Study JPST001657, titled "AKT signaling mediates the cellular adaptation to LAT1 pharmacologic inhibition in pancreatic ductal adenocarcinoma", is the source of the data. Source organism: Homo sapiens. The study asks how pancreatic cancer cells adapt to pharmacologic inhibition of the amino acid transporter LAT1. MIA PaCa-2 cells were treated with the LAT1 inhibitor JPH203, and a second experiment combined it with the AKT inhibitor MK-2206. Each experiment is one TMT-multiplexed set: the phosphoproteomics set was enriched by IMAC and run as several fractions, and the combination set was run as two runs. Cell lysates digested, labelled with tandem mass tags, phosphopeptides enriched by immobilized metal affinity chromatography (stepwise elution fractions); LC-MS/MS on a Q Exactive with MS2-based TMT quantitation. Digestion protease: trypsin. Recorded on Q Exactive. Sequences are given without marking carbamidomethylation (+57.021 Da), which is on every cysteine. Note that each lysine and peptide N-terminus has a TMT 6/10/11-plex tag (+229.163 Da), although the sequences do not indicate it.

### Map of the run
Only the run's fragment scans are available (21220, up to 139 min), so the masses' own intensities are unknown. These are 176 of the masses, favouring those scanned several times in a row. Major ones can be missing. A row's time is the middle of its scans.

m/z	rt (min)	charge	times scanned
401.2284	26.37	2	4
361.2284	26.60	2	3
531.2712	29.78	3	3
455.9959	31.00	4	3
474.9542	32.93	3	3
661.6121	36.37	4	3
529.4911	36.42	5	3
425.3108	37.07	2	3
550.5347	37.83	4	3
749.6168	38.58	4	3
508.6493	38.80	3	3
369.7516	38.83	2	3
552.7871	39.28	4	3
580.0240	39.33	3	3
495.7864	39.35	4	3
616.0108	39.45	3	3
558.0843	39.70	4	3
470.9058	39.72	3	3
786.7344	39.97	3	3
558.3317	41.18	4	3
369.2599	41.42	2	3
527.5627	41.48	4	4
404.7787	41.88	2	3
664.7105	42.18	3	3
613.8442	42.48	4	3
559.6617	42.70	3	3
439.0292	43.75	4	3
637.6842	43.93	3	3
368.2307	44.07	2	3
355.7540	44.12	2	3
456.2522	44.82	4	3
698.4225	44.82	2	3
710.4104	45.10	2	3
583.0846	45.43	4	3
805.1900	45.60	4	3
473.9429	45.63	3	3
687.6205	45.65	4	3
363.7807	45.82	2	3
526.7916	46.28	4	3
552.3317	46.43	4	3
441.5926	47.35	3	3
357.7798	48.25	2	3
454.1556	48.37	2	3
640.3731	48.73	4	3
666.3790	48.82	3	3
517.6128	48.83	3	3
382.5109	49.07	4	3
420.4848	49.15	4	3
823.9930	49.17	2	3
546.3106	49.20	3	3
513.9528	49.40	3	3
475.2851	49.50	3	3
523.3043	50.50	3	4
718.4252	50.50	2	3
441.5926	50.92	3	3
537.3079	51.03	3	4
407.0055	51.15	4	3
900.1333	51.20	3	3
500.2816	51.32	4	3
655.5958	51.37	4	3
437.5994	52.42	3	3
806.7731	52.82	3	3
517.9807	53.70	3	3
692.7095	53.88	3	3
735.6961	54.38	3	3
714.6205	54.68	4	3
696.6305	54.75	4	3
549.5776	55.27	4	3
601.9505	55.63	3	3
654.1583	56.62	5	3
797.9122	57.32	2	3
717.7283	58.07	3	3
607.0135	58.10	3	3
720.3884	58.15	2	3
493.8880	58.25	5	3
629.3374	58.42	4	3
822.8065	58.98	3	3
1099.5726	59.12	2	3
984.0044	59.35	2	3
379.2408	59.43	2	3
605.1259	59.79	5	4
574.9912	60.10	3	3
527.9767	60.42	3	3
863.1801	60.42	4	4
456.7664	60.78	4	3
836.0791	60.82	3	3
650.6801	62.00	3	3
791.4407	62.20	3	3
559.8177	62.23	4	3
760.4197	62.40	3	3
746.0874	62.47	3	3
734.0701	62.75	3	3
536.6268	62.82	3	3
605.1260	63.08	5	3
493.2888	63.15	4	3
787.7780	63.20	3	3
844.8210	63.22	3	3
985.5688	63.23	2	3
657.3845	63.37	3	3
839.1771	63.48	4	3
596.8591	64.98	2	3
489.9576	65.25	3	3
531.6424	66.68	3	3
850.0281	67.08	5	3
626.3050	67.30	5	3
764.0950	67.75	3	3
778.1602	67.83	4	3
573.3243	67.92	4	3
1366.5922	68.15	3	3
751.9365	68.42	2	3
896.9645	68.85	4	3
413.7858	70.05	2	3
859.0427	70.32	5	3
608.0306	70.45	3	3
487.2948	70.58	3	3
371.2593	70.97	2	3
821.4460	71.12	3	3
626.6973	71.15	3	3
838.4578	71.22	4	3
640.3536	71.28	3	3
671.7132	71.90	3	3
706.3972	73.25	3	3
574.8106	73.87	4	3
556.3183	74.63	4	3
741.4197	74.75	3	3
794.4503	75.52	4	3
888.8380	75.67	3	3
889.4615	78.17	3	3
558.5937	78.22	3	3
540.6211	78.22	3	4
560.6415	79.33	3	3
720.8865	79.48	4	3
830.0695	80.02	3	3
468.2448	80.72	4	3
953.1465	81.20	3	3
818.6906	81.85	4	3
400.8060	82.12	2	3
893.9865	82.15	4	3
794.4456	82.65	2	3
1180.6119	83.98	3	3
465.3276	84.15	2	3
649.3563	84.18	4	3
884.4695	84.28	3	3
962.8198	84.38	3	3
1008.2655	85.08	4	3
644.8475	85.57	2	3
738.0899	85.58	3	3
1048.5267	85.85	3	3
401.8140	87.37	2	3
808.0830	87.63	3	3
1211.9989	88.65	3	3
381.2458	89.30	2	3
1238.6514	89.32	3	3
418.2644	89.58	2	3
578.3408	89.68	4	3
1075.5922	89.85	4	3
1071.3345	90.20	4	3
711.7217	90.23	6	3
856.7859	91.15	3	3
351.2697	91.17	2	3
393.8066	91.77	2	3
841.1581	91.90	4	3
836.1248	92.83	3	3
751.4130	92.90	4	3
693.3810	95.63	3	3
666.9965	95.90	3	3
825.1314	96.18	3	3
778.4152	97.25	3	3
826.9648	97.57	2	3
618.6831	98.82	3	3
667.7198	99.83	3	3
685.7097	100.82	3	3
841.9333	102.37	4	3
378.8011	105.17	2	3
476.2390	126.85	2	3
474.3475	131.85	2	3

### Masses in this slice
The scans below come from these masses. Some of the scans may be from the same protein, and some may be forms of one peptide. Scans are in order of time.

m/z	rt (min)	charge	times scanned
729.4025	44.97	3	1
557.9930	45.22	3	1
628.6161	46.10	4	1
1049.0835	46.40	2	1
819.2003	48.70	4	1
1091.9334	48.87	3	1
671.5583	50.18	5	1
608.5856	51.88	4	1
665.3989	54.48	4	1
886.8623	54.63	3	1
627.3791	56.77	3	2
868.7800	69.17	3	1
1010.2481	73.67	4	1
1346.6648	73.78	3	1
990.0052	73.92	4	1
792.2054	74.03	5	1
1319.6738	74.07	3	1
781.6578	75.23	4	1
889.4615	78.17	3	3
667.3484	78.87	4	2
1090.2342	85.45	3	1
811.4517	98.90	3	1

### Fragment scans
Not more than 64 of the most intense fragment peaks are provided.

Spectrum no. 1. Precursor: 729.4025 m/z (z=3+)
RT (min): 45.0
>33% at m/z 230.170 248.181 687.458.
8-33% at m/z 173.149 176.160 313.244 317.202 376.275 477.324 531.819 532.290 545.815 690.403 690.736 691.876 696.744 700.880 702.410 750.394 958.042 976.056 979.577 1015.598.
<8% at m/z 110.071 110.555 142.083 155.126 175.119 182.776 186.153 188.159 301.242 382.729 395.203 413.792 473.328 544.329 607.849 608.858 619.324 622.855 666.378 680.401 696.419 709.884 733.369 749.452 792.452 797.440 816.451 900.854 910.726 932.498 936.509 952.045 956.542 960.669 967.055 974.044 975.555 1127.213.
Interpretation: unidentified

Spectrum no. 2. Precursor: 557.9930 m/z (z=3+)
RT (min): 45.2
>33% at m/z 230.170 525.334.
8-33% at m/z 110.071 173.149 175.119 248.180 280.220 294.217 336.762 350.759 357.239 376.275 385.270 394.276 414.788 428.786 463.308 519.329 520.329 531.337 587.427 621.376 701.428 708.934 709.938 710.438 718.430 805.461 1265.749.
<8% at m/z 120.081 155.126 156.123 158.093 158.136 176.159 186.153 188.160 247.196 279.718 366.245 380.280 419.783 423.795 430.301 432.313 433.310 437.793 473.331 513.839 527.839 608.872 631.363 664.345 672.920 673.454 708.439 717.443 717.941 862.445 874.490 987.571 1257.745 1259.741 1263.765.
Interpretation: KIS[Phospho]SPTGSK, probability 70% or KISS[Phospho]PTGSK, probability 25%
Localization is not certain.
Fragment matches, taking the likeliest candidate:
mz,ion
376.28,y1
463.31,y2
520.33,y3
621.38,y4
718.43,y5
805.46,y6
587.43,b1
294.22,b1^2
350.76,b2^2
874.49,y7-H3PO4
987.57,y8-H3PO4
385.27,b3-H3PO4^2
428.79,b4-H3PO4^2
527.84,b6-H3PO4^2
525.33,prec-H3PO4^3
230.17,whole tag

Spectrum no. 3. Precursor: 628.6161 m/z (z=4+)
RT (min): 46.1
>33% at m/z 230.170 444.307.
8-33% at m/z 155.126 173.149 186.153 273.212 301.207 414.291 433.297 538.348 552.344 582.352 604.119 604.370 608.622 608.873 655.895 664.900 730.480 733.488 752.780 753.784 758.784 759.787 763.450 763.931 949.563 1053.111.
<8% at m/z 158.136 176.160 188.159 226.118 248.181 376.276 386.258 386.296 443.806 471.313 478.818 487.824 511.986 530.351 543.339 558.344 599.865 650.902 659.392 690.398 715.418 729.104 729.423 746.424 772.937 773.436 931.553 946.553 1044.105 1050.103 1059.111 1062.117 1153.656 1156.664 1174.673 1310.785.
Interpretation: AIGSTSKPQES[Phospho]PKGK, probability 99%
Fragment matches:
mz,ion
376.28,y1
433.30,y2
444.31,y4^2
301.21,b1
414.29,b2
471.31,b3
558.34,b4
659.39,b5
746.42,b6
552.34,b7^2
664.90,b9^2
729.42,b10^2
478.82,y5-H3PO4^2
543.34,b7-H2O^2
1310.79,b9-H2O
655.90,b9-H2O^2
763.93,b11-H3PO4^2
273.21,a1
386.30,a2
530.35,a4
604.12,prec-H3PO4^4
230.17,whole tag
604.37,prec-H3PO4^4 M+1

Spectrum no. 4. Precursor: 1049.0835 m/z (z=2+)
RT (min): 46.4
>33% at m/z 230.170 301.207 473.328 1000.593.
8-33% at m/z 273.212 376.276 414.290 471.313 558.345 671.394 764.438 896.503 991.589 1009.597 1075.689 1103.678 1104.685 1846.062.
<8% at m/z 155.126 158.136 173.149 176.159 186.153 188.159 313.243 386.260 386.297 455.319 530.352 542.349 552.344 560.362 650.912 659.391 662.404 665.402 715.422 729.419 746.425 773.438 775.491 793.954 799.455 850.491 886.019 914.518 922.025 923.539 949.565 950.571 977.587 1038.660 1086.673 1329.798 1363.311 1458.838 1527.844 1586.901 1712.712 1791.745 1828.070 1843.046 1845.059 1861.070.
Relative to scan 3, this peptide measures about 414.28 Da lighter. Shared peaks include that scan's b2, b3, b4, b5, b6, b7^2, b10^2 and y1.
Interpretation: AIGSTSKPQES[Phospho]PK, probability 99%
Fragment matches:
mz,ion
376.28,y1
473.33,y2
301.21,b1
414.29,b2
471.31,b3
558.35,b4
659.39,b5
746.43,b6
1103.68,b7
552.34,b7^2
729.42,b10^2
455.32,y2-H2O
542.35,y3-H3PO4
671.39,y4-H3PO4
799.46,y5-H3PO4
896.50,y6-H3PO4
273.21,a1
386.30,a2
530.35,a4
1075.69,a7
230.17,whole tag
1104.69,b7 M+1

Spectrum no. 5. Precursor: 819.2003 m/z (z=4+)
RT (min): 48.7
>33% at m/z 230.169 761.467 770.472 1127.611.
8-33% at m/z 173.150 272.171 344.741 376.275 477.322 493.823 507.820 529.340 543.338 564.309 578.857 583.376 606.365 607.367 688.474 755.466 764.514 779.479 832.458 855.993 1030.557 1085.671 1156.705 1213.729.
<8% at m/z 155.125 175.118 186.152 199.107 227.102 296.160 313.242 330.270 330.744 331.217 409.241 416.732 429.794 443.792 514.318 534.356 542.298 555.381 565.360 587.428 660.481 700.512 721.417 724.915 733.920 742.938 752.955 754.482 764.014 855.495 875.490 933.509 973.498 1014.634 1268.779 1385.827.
Interpretation: TKPTQAAGPSS[Phospho]PQKPPTPEETK, probability 80% or TKPTQAAGPS[Phospho]SPQKPPTPEETK, probability 15%
Localization is not certain.
Fragment matches, taking the likeliest candidate:
mz,ion
376.28,y1
477.32,y2
606.37,y3
832.46,y5
416.73,y5^2
933.51,y6
1030.56,y7
1127.61,y8
564.31,y8^2
742.94,y9^2
855.50,y11^2
331.22,b1
688.47,b2
344.74,b2^2
443.79,b4^2
1014.63,b5
507.82,b5^2
1085.67,b6
543.34,b6^2
1156.71,b7
578.86,b7^2
1213.73,b8
607.37,b8^2
973.50,y13-H2O^2
733.92,b11-H3PO4^2
660.48,a2
199.11,int. PT
227.10,int. PE
296.16,int. PPT
583.38,int. PQK
230.17,whole tag
855.99,y11^2 M+1

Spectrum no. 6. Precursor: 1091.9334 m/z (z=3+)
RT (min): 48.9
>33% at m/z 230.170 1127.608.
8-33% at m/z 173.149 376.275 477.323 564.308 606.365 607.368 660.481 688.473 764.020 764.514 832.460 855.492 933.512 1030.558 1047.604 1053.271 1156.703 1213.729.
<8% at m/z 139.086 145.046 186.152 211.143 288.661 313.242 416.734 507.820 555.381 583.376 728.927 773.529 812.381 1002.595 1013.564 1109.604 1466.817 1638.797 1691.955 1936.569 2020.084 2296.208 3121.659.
Interpretation: TKPTQAAGPSS[Phospho]PQKPPTPEETK, probability 85% or TKPTQAAGPS[Phospho]SPQKPPTPEETK, probability 10%
Localization is not certain.
Fragment matches, taking the likeliest candidate:
mz,ion
376.28,y1
477.32,y2
606.37,y3
832.46,y5
416.73,y5^2
933.51,y6
1030.56,y7
1127.61,y8
564.31,y8^2
855.49,y11^2
688.47,b2
507.82,b5^2
1156.70,b7
1213.73,b8
607.37,b8^2
1109.60,y8-H2O
2020.08,y15-H3PO4
1466.82,b11-H3PO4
1691.96,b13-H3PO4
660.48,a2
583.38,int. PQK
230.17,whole tag

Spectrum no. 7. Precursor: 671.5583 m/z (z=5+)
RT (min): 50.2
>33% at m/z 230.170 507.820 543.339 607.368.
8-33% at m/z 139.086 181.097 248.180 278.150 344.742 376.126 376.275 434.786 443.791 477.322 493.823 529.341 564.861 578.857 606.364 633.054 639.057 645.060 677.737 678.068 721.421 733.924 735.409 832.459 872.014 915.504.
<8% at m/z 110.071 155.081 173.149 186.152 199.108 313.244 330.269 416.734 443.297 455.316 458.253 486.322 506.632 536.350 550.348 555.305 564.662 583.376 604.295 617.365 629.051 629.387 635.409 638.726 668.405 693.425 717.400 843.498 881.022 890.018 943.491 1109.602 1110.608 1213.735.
Relative to scan 6, the neutral mass is about 79.98 Da heavier. The peaks in common include scan 6's b5^2, b8, b8^2, y1, y2, y3, y5 and y5^2. Shifted by that mass, divided by the ion's charge: scan 6's y8^2 to 604.30.
Interpretation: TKPTQAAGPSS[Phospho]PQKPPT[Phospho]PEETK, probability 70% or TKPTQAAGPS[Phospho]SPQKPPT[Phospho]PEETK, probability 30%
Localization is not certain.
Fragment matches, taking the likeliest candidate:
mz,ion
376.28,y1
477.32,y2
606.36,y3
735.41,y4
832.46,y5
416.73,y5^2
604.30,y8^2
344.74,b2^2
443.79,b4^2
507.82,b5^2
543.34,b6^2
578.86,b7^2
1213.74,b8
607.37,b8^2
717.40,y4-H2O
915.50,y6-H3PO4
458.25,y6-H3PO4^2
1109.60,y8-H3PO4
555.31,y8-H3PO4^2
434.79,b4-H2O^2
733.92,b11-H3PO4^2
155.08,int. GP
181.10,int. PT-H2O
199.11,int. PT
376.13,int. PPT[Phospho]
455.32,int. KP
486.32,int. QK
583.38,int. PQK
230.17,whole tag
1110.61,y8-H3PO4 M+1

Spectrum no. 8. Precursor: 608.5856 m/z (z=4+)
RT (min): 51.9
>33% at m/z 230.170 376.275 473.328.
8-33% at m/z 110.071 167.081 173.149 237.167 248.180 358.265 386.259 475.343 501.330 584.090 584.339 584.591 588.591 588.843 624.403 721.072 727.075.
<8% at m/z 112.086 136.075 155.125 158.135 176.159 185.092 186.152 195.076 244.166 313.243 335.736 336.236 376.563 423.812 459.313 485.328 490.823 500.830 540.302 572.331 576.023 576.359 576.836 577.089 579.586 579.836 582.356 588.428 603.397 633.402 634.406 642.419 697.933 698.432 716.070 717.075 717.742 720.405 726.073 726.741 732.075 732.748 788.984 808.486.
Interpretation: no peptide assigned

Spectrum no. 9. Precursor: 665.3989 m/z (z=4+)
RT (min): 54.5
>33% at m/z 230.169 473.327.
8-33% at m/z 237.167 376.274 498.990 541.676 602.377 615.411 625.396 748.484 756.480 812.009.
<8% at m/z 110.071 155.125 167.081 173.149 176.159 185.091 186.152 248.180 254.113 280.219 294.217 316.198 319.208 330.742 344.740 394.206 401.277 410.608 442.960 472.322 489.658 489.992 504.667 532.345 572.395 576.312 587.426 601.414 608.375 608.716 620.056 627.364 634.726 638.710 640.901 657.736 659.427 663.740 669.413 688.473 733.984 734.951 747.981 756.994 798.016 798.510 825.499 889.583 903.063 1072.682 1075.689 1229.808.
Interpretation: KTPSKPPAQLS[Phospho]PSVPK, probability 99%
Fragment matches:
mz,ion
376.27,y1
473.33,y2
237.17,y2^2
572.40,y3
659.43,y4
756.48,y5
587.43,b1
294.22,b1^2
688.47,b2
344.74,b2^2
1229.81,b5
615.41,b5^2
410.61,b5^3
442.96,b6^3
747.98,b8^2
498.99,b8^3
812.01,b9^2
541.68,b9^3
825.50,y6-H3PO4
903.06,b11-H3PO4^2
640.90,prec-H3PO4^4
167.08,int. PS-H2O
185.09,int. PS
394.21,int. PPAQ
230.17,whole tag
748.48,b8^2 M+1

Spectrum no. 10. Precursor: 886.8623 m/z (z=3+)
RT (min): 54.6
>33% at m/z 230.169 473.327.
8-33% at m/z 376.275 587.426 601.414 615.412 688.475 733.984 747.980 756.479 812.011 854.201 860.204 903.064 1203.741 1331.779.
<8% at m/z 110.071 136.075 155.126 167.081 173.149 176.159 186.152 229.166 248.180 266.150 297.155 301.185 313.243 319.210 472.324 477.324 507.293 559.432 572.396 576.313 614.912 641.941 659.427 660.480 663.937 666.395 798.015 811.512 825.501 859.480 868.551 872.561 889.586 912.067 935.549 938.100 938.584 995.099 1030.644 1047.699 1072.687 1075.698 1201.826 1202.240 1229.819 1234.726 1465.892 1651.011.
Same neutral mass as scan 9, in a different charge state and at about the same time. Recurring here: scan 9's b5^2, b8^2, b9^2, y1, y2, y3, y4 and y5.
Interpretation: KTPSKPPAQLS[Phospho]PSVPK, probability 99%
Fragment matches:
mz,ion
376.28,y1
473.33,y2
572.40,y3
659.43,y4
756.48,y5
587.43,b1
688.48,b2
872.56,b4
1229.82,b5
615.41,b5^2
663.94,b6^2
747.98,b8^2
812.01,b9^2
868.55,b10^2
825.50,y6-H3PO4
938.58,y7-H3PO4
1234.73,y10-H3PO4
1331.78,y11-H3PO4
666.40,y11-H3PO4^2
903.06,b11-H3PO4^2
995.10,b13-H3PO4^2
559.43,a1
660.48,a2
1201.83,a5
854.20,prec-H3PO4^3
266.15,int. PPA
297.16,int. PAQ
507.29,int. PPAQL
230.17,whole tag

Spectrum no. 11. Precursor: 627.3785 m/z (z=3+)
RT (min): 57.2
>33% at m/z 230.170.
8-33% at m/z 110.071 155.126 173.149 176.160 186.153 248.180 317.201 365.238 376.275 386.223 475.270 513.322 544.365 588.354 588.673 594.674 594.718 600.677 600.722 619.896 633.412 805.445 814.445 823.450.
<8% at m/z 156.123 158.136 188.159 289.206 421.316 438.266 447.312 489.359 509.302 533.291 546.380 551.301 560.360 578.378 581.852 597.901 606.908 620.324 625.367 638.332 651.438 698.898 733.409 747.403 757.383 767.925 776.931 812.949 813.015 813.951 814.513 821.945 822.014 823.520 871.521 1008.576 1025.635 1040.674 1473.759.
Interpretation: TGSIPLKT[Phospho]PAK, probability 99%
Fragment matches:
mz,ion
376.28,y1
447.31,y2
544.37,y3
475.27,b3
588.35,b4
578.38,b7^2
597.90,y7-H3PO4^2
619.90,b8-H3PO4^2
560.36,a4
594.72,prec-H3PO4^3
230.17,whole tag

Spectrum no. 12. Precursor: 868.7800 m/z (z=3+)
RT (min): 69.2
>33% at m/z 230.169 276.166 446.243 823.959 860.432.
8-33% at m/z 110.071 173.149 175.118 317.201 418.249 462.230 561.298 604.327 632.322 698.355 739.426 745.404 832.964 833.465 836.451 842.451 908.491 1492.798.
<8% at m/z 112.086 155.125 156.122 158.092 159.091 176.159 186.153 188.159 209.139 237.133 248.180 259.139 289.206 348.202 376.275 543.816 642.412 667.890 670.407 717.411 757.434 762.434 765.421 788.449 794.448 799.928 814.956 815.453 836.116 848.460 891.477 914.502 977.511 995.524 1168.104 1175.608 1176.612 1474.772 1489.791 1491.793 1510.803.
Interpretation: SEWLDPSQKS[Phospho]PLHVGETR, probability 95%
Fragment matches:
mz,ion
175.12,y1
276.17,y2
462.23,y4
561.30,y5
698.36,y6
908.49,y8
317.20,b1
446.24,b2
632.32,b3
745.40,b4
860.43,b5
765.42,b9^2
158.09,y1-NH3
259.14,y2-NH3
977.51,y9-H3PO4
667.89,y10-H3PO4^2
823.96,y13-H3PO4^2
799.93,b10-H3PO4^2
848.46,b11-H3PO4^2
289.21,a1
418.25,a2
604.33,a3
717.41,a4
836.12,prec-H3PO4^3
209.14,int. HV-CO
237.13,int. HV
348.20,int. PLH
670.41,int. PSQK
110.07,imm. H
112.09,imm. R-NH3
159.09,imm. W
230.17,whole tag
836.45,prec-H3PO4^3 M+1

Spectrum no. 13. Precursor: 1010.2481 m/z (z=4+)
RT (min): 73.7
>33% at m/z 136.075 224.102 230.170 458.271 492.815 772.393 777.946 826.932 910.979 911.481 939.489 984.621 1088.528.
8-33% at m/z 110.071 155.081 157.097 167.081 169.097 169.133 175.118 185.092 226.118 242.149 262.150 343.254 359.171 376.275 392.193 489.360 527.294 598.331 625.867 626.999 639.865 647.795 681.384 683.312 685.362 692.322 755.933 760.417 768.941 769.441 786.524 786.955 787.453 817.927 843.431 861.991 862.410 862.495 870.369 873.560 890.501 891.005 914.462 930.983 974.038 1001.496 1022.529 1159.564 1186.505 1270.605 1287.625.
Interpretation: INKTS[Phospho]PVTASDPAGPSYAAATLQASSAASSAS[Phospho]PVSR isolated at M+1, probability 80% or INKT[Phospho]SPVTASDPAGPSYAAATLQASSAASSAS[Phospho]PVSR isolated at M+1, probability 15%
Localization is not certain.
Fragment matches, taking the likeliest candidate:
mz,ion
175.12,y1
262.15,y2
458.27,y4
870.37,y8
1186.51,y12
343.25,b1
639.87,b7^2
826.93,b11^2
910.98,b13^2
939.49,b14^2
527.29,y5-H3PO4
598.33,y6-H3PO4
685.36,y7-H3PO4
772.39,y8-H3PO4
843.43,y9-H3PO4
914.46,y10-H3PO4
1001.50,y11-H3PO4
1088.53,y12-H3PO4
1159.56,y13-H3PO4
1287.63,y14-H3PO4
862.41,y18-H2O^2
984.62,b5-H3PO4
492.82,b5-H3PO4^2
681.38,b8-H2O^2
760.42,b10-H2O^2
777.95,b11-H3PO4^2
817.93,b11-H2O^2
861.99,b13-H3PO4^2
890.50,b14-H3PO4^2
930.98,b14-NH3^2
1022.53,b16-H2O^2
155.08,int. GP
157.10,int. PS-CO
167.08,int. PS-H2O
169.10,int. PA
185.09,int. PS
226.12,int. PAG
242.15,int. LQ
136.08,imm. Y
230.17,whole tag
862.50,b13-H3PO4^2 M+1
891.01,b14-H3PO4^2 M+1
911.48,b13^2 M+1

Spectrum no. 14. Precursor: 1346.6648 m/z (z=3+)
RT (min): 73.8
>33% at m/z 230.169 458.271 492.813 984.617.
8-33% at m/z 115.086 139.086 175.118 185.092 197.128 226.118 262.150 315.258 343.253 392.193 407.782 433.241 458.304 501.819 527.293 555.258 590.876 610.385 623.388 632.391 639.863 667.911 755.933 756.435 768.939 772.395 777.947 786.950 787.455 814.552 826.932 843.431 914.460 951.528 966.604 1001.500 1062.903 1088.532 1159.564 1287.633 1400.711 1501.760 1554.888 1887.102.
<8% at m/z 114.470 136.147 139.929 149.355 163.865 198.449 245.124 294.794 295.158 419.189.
Interpretation: INKTS[Phospho]PVTASDPAGPSYAAATLQASSAASSAS[Phospho]PVSR isolated at M+1, probability 95%
Fragment matches:
mz,ion
175.12,y1
262.15,y2
458.27,y4
343.25,b1
814.55,b3
407.78,b3^2
458.30,b4^2
639.86,b7^2
826.93,b11^2
245.12,y2-NH3
527.29,y5-H3PO4
772.40,y8-H3PO4
843.43,y9-H3PO4
914.46,y10-H3PO4
1001.50,y11-H3PO4
1088.53,y12-H3PO4
1159.56,y13-H3PO4
1287.63,y14-H3PO4
1400.71,y15-H3PO4
1501.76,y16-H3PO4
984.62,b5-H3PO4
492.81,b5-H3PO4^2
590.88,b7-H3PO4^2
1554.89,b11-H3PO4
777.95,b11-H3PO4^2
315.26,a1
185.09,int. PS
197.13,int. PV
226.12,int. PAG
419.19,int. PSYA
230.17,whole tag

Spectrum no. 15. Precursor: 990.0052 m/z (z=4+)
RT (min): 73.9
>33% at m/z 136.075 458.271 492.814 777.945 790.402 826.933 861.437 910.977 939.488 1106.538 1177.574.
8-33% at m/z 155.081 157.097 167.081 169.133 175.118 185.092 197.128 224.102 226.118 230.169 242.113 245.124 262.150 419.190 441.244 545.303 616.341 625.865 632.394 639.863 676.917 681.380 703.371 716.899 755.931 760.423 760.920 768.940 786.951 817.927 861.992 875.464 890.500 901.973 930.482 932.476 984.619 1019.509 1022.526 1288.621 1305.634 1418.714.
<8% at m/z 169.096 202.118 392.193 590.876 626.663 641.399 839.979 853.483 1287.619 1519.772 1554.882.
Interpretation: INKTS[Phospho]PVTASDPAGPSYAAATLQASSAASSASPVSR, probability 85% or INKT[Phospho]SPVTASDPAGPSYAAATLQASSAASSASPVSR, probability 15%
Localization is not certain.
Fragment matches, taking the likeliest candidate:
mz,ion
175.12,y1
262.15,y2
458.27,y4
545.30,y5
616.34,y6
703.37,y7
790.40,y8
861.44,y9
932.48,y10
1019.51,y11
1106.54,y12
1177.57,y13
1305.63,y14
1418.71,y15
1519.77,y16
639.86,b7^2
826.93,b11^2
875.46,b12^2
910.98,b13^2
939.49,b14^2
245.12,y2-NH3
441.24,y4-NH3
1287.62,y14-H2O
984.62,b5-H3PO4
492.81,b5-H3PO4^2
590.88,b7-H3PO4^2
641.40,b8-H3PO4^2
681.38,b8-H2O^2
676.92,b9-H3PO4^2
716.90,b9-H2O^2
1554.88,b11-H3PO4
777.95,b11-H3PO4^2
817.93,b11-H2O^2
861.99,b13-H3PO4^2
901.97,b13-H2O^2
890.50,b14-H3PO4^2
930.48,b14-H2O^2
1022.53,b16-H2O^2
155.08,int. GP
157.10,int. PS-CO
167.08,int. PS-H2O
169.10,int. PA
169.13,int. PV-CO
185.09,int. PS
197.13,int. PV
224.10,int. GPS-H2O
226.12,int. PAG
242.11,int. GPS
419.19,int. PSYA
136.08,imm. Y
230.17,whole tag
1288.62,y14-H2O M+1

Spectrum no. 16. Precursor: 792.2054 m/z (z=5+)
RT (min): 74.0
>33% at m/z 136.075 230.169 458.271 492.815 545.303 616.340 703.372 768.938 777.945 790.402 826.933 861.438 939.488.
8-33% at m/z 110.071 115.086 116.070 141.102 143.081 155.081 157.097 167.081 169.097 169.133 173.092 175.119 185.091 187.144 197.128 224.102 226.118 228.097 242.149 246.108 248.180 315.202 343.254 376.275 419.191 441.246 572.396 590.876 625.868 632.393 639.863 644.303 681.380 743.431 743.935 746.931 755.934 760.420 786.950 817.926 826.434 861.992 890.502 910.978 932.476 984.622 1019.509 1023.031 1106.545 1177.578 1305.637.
Same neutral mass as scan 15, in a different charge state and at about the same time. Shared peaks include scan 15's y7, y8, y9, y10, y11, y12, y13 and y14.
Interpretation: INKTS[Phospho]PVTASDPAGPSYAAATLQASSAASSASPVSR, probability 85% or INKT[Phospho]SPVTASDPAGPSYAAATLQASSAASSASPVSR, probability 15%
Localization is not certain.
Fragment matches, taking the likeliest candidate:
mz,ion
175.12,y1
458.27,y4
545.30,y5
616.34,y6
703.37,y7
790.40,y8
861.44,y9
932.48,y10
1019.51,y11
1106.55,y12
1177.58,y13
1305.64,y14
343.25,b1
639.86,b7^2
826.93,b11^2
910.98,b13^2
939.49,b14^2
441.25,y4-NH3
984.62,b5-H3PO4
492.82,b5-H3PO4^2
590.88,b7-H3PO4^2
681.38,b8-H2O^2
760.42,b10-H2O^2
777.95,b11-H3PO4^2
817.93,b11-H2O^2
861.99,b13-H3PO4^2
890.50,b14-H3PO4^2
115.09,int. AA-CO
141.10,int. PA-CO
143.08,int. AA
155.08,int. GP
157.10,int. PS-CO
167.08,int. PS-H2O
169.10,int. PA
169.13,int. PV-CO
173.09,int. TA
185.09,int. PS
197.13,int. PV
226.12,int. PAG
228.10,int. ASS-H2O
242.15,int. LQ
246.11,int. ASS
419.19,int. PSYA
136.08,imm. Y
230.17,whole tag

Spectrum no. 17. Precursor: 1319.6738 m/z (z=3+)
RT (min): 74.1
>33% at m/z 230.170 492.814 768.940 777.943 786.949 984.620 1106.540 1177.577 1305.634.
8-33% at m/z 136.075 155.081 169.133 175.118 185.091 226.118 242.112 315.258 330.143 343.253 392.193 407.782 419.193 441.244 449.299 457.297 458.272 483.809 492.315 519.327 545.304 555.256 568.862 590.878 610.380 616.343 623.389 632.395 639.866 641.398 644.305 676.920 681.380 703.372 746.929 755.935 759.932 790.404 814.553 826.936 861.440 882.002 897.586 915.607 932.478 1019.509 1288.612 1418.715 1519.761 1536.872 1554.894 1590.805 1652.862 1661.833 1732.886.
The same neutral mass as scan 15, in a different charge state and at about the same time. The peaks in common include that scan's y9, y10, y11, y12, y13, y14, y15 and y16.
Interpretation: INKTS[Phospho]PVTASDPAGPSYAAATLQASSAASSASPVSR, probability 50% or INKT[Phospho]SPVTASDPAGPSYAAATLQASSAASSASPVSR, probability 45%
Localization is not certain.
Fragment matches, taking the likeliest candidate:
mz,ion
175.12,y1
458.27,y4
545.30,y5
616.34,y6
703.37,y7
790.40,y8
861.44,y9
932.48,y10
1019.51,y11
1106.54,y12
1177.58,y13
1305.63,y14
1418.72,y15
1519.76,y16
1590.81,y17
1661.83,y18
1732.89,y19
343.25,b1
457.30,b2
814.55,b3
407.78,b3^2
915.61,b4
639.87,b7^2
1652.86,b11
826.94,b11^2
441.24,y4-NH3
1288.61,y14-NH3
897.59,b4-H2O
449.30,b4-H2O^2
984.62,b5-H3PO4
492.81,b5-H3PO4^2
590.88,b7-H3PO4^2
641.40,b8-H3PO4^2
681.38,b8-H2O^2
676.92,b9-H3PO4^2
1554.89,b11-H3PO4
777.94,b11-H3PO4^2
315.26,a1
155.08,int. GP
185.09,int. PS
226.12,int. PAG
242.11,int. GPS
419.19,int. PSYA
136.08,imm. Y
230.17,whole tag

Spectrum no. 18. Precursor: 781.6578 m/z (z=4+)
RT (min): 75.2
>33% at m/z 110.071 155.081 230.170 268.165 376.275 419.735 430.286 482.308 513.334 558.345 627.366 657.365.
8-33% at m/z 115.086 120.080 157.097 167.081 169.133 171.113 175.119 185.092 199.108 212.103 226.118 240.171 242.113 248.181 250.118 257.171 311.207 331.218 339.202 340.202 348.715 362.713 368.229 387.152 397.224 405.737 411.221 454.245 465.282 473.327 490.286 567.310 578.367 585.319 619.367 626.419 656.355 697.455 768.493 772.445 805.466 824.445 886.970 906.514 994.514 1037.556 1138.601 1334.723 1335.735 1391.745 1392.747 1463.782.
Interpretation: TVQS[Phospho]PNSSVPSPGLAGPVTMTSVHPPIR isolated at M+1, probability 98%
Fragment matches:
mz,ion
175.12,y1
482.31,y4
619.37,y5
805.47,y7
906.51,y8
1037.56,y9
1138.60,y10
1334.72,y12
1391.75,y13
331.22,b1
430.29,b2
558.35,b3
368.23,y3-NH3
465.28,y4-NH3
627.37,b4-H3PO4
226.12,int. AGP
242.11,int. SPG
268.17,int. PGL
339.20,int. PGLA
110.07,imm. H
230.17,whole tag
1335.74,y12 M+1
1392.75,y13 M+1

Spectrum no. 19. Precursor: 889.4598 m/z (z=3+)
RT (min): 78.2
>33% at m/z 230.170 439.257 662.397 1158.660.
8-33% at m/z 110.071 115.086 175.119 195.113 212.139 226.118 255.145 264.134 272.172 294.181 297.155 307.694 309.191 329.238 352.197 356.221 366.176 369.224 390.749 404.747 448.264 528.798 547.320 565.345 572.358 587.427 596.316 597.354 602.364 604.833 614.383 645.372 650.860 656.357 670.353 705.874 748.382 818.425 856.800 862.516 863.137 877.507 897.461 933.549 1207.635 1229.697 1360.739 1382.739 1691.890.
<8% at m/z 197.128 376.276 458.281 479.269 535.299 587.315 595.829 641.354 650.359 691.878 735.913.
Interpretation: VERPPS[Phospho]PFSMAPQASLPPVPPR, probability 98%
Fragment matches:
mz,ion
175.12,y1
272.17,y2
369.22,y3
565.35,y5
662.40,y6
862.52,y8
933.55,y9
1158.66,y11
1229.70,y12
1360.74,y13
1691.89,y16
329.24,b1
458.28,b2
614.38,b3
307.69,b3^2
356.22,b4^2
404.75,b5^2
255.15,y2-NH3
352.20,y3-NH3
645.37,y6-NH3
597.35,b3-NH3
877.51,b6-H3PO4
439.26,b6-H3PO4^2
604.83,b9-H3PO4^2
670.35,b10-H3PO4^2
705.87,b11-H3PO4^2
818.43,b13-H3PO4^2
897.46,b15-H3PO4^2
856.80,prec-H3PO4^3
195.11,int. PP
197.13,int. PV
226.12,int. PQ
294.18,int. PPV
297.16,int. APQ
230.17,whole tag

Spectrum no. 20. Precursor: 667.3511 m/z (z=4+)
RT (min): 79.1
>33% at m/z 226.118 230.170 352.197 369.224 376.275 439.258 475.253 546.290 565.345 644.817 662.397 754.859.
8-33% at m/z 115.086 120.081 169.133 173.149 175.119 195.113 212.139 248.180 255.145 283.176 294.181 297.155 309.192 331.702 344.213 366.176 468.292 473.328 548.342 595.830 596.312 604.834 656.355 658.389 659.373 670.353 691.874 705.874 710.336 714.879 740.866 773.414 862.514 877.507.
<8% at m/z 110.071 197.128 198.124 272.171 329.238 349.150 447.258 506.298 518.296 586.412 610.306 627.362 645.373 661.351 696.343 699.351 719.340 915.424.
Same neutral mass as scan 19, in a different charge state. The peaks in common include scan 19's b1, y1, y2, y3, y5, y6 and y8.
Interpretation: VERPPS[Phospho]PFSMAPQASLPPVPPR, probability 99%
Fragment matches:
mz,ion
175.12,y1
272.17,y2
369.22,y3
468.29,y4
565.35,y5
283.18,y5^2
662.40,y6
331.70,y6^2
862.51,y8
329.24,b1
610.31,b8^2
719.34,b10^2
754.86,b11^2
255.15,y2-NH3
352.20,y3-NH3
645.37,y6-NH3
877.51,b6-H3PO4
439.26,b6-H3PO4^2
604.83,b9-H3PO4^2
644.82,b9-H2O^2
670.35,b10-H3PO4^2
710.34,b10-H2O^2
705.87,b11-H3PO4^2
169.13,int. PV-CO
195.11,int. PP
197.13,int. PV
198.12,int. PQ-CO
226.12,int. PQ
294.18,int. PPV
297.16,int. APQ
120.08,imm. F
230.17,whole tag

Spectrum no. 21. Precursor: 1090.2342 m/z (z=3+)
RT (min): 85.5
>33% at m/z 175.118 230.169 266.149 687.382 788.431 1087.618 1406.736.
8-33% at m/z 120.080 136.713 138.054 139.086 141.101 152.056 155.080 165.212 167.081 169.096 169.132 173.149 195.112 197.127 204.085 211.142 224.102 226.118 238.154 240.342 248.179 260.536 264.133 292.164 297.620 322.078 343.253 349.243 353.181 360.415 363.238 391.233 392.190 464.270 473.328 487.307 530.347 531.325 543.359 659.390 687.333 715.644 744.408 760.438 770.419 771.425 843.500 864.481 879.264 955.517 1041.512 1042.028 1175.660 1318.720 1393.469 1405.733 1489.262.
Interpretation: LGSAETPPPVPAPGS[Phospho]PVSGSSPFATQVGVIR, probability 80% or LGSAET[Phospho]PPPVPAPGSPVSGSSPFATQVGVIR, probability 10%
Localization is not certain.
Fragment matches, taking the likeliest candidate:
mz,ion
175.12,y1
543.36,y5
843.50,y8
1087.62,y10
1405.73,y14
343.25,b1
487.31,b3
687.38,b5
788.43,b6
770.42,b6-H2O
659.39,a5
760.44,a6
226.12,int. APG
266.15,int. PAP
292.16,int. PPP
322.08,int. PGS[Phospho]
391.23,int. PPPV
120.08,imm. F
230.17,whole tag
1406.74,y14 M+1

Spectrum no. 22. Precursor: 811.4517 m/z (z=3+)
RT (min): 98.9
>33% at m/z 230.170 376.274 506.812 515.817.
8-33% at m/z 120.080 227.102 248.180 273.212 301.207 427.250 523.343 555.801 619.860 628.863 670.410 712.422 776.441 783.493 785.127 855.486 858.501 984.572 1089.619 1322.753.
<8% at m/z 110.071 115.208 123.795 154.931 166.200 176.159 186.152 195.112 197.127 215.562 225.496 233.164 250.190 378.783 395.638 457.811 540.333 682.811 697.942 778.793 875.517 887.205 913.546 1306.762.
Interpretation: AGS[Phospho]LKDPEIAELFFK, probability 99%
Fragment matches:
mz,ion
376.27,y1
523.34,y2
670.41,y3
783.49,y4
1322.75,y9
301.21,b1
555.80,b6^2
427.25,b3-H3PO4
540.33,b4-H3PO4
506.81,b6-H3PO4^2
619.86,b8-H3PO4^2
776.44,b11-H3PO4^2
273.21,a1
778.79,prec-H3PO4^3
227.10,int. PE
120.08,imm. F
230.17,whole tag

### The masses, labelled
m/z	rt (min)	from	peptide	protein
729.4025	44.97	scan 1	not assigned	-
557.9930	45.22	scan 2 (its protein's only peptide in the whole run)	KIS[Phospho]SPTGSK (site uncertain)	PHB2 (rests on one peptide)
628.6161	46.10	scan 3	AIGSTSKPQES[Phospho]PKGK	XRCC1
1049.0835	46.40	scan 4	AIGSTSKPQES[Phospho]PK	XRCC1
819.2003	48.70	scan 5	TKPTQAAGPSS[Phospho]PQKPPTPEETK (site uncertain)	XRCC1
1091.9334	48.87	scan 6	TKPTQAAGPSS[Phospho]PQKPPTPEETK (site uncertain)	XRCC1
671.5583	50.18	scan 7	TKPTQAAGPSS[Phospho]PQKPPT[Phospho]PEETK (site uncertain)	XRCC1
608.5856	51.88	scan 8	not assigned	-
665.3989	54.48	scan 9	KTPSKPPAQLS[Phospho]PSVPK	XRCC1
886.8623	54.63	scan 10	KTPSKPPAQLS[Phospho]PSVPK	XRCC1
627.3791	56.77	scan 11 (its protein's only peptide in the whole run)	TGSIPLKT[Phospho]PAK	NVL (rests on one peptide)
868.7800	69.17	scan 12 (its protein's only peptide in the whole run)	SEWLDPSQKS[Phospho]PLHVGETR	TRIM24 (rests on one peptide)
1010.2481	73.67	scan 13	INKTS[Phospho]PVTASDPAGPSYAAATLQASSAASSAS[Phospho]PVSR isolated at M+1 (site uncertain)	XRCC1
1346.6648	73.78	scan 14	INKTS[Phospho]PVTASDPAGPSYAAATLQASSAASSAS[Phospho]PVSR isolated at M+1	XRCC1
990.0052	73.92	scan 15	INKTS[Phospho]PVTASDPAGPSYAAATLQASSAASSASPVSR (site uncertain)	XRCC1
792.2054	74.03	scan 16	INKTS[Phospho]PVTASDPAGPSYAAATLQASSAASSASPVSR (site uncertain)	XRCC1
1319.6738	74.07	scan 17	INKTS[Phospho]PVTASDPAGPSYAAATLQASSAASSASPVSR (site uncertain)	XRCC1
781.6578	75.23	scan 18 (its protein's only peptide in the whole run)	TVQS[Phospho]PNSSVPSPGLAGPVTMTSVHPPIR isolated at M+1	TRIM24 (rests on one peptide)
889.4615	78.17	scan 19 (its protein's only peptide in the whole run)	VERPPS[Phospho]PFSMAPQASLPPVPPR	CBL (rests on one peptide)
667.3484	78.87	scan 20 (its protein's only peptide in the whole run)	VERPPS[Phospho]PFSMAPQASLPPVPPR	CBL (rests on one peptide)
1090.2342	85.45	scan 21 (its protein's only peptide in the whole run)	LGSAETPPPVPAPGS[Phospho]PVSGSSPFATQVGVIR (site uncertain)	TRIM24 (rests on one peptide)
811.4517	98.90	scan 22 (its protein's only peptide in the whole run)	AGS[Phospho]LKDPEIAELFFK	TAOK1 (rests on one peptide)

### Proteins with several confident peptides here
- Scans 3, 4, 5, 6, 7, 9, 10, 13, 14, 15, 16 and 17: 5 peptides of DNA repair protein XRCC1 (XRCC1, P18887). These scans cover residues 195-245, 256-271 and 437-458 of its 633 residues.
- Scans 12, 18 and 21: 3 peptides of Transcription intermediary factor 1-alpha (TRIM24, O15164). These scans cover residues 96-126, 657-684 and 802-819 of its 1050 residues.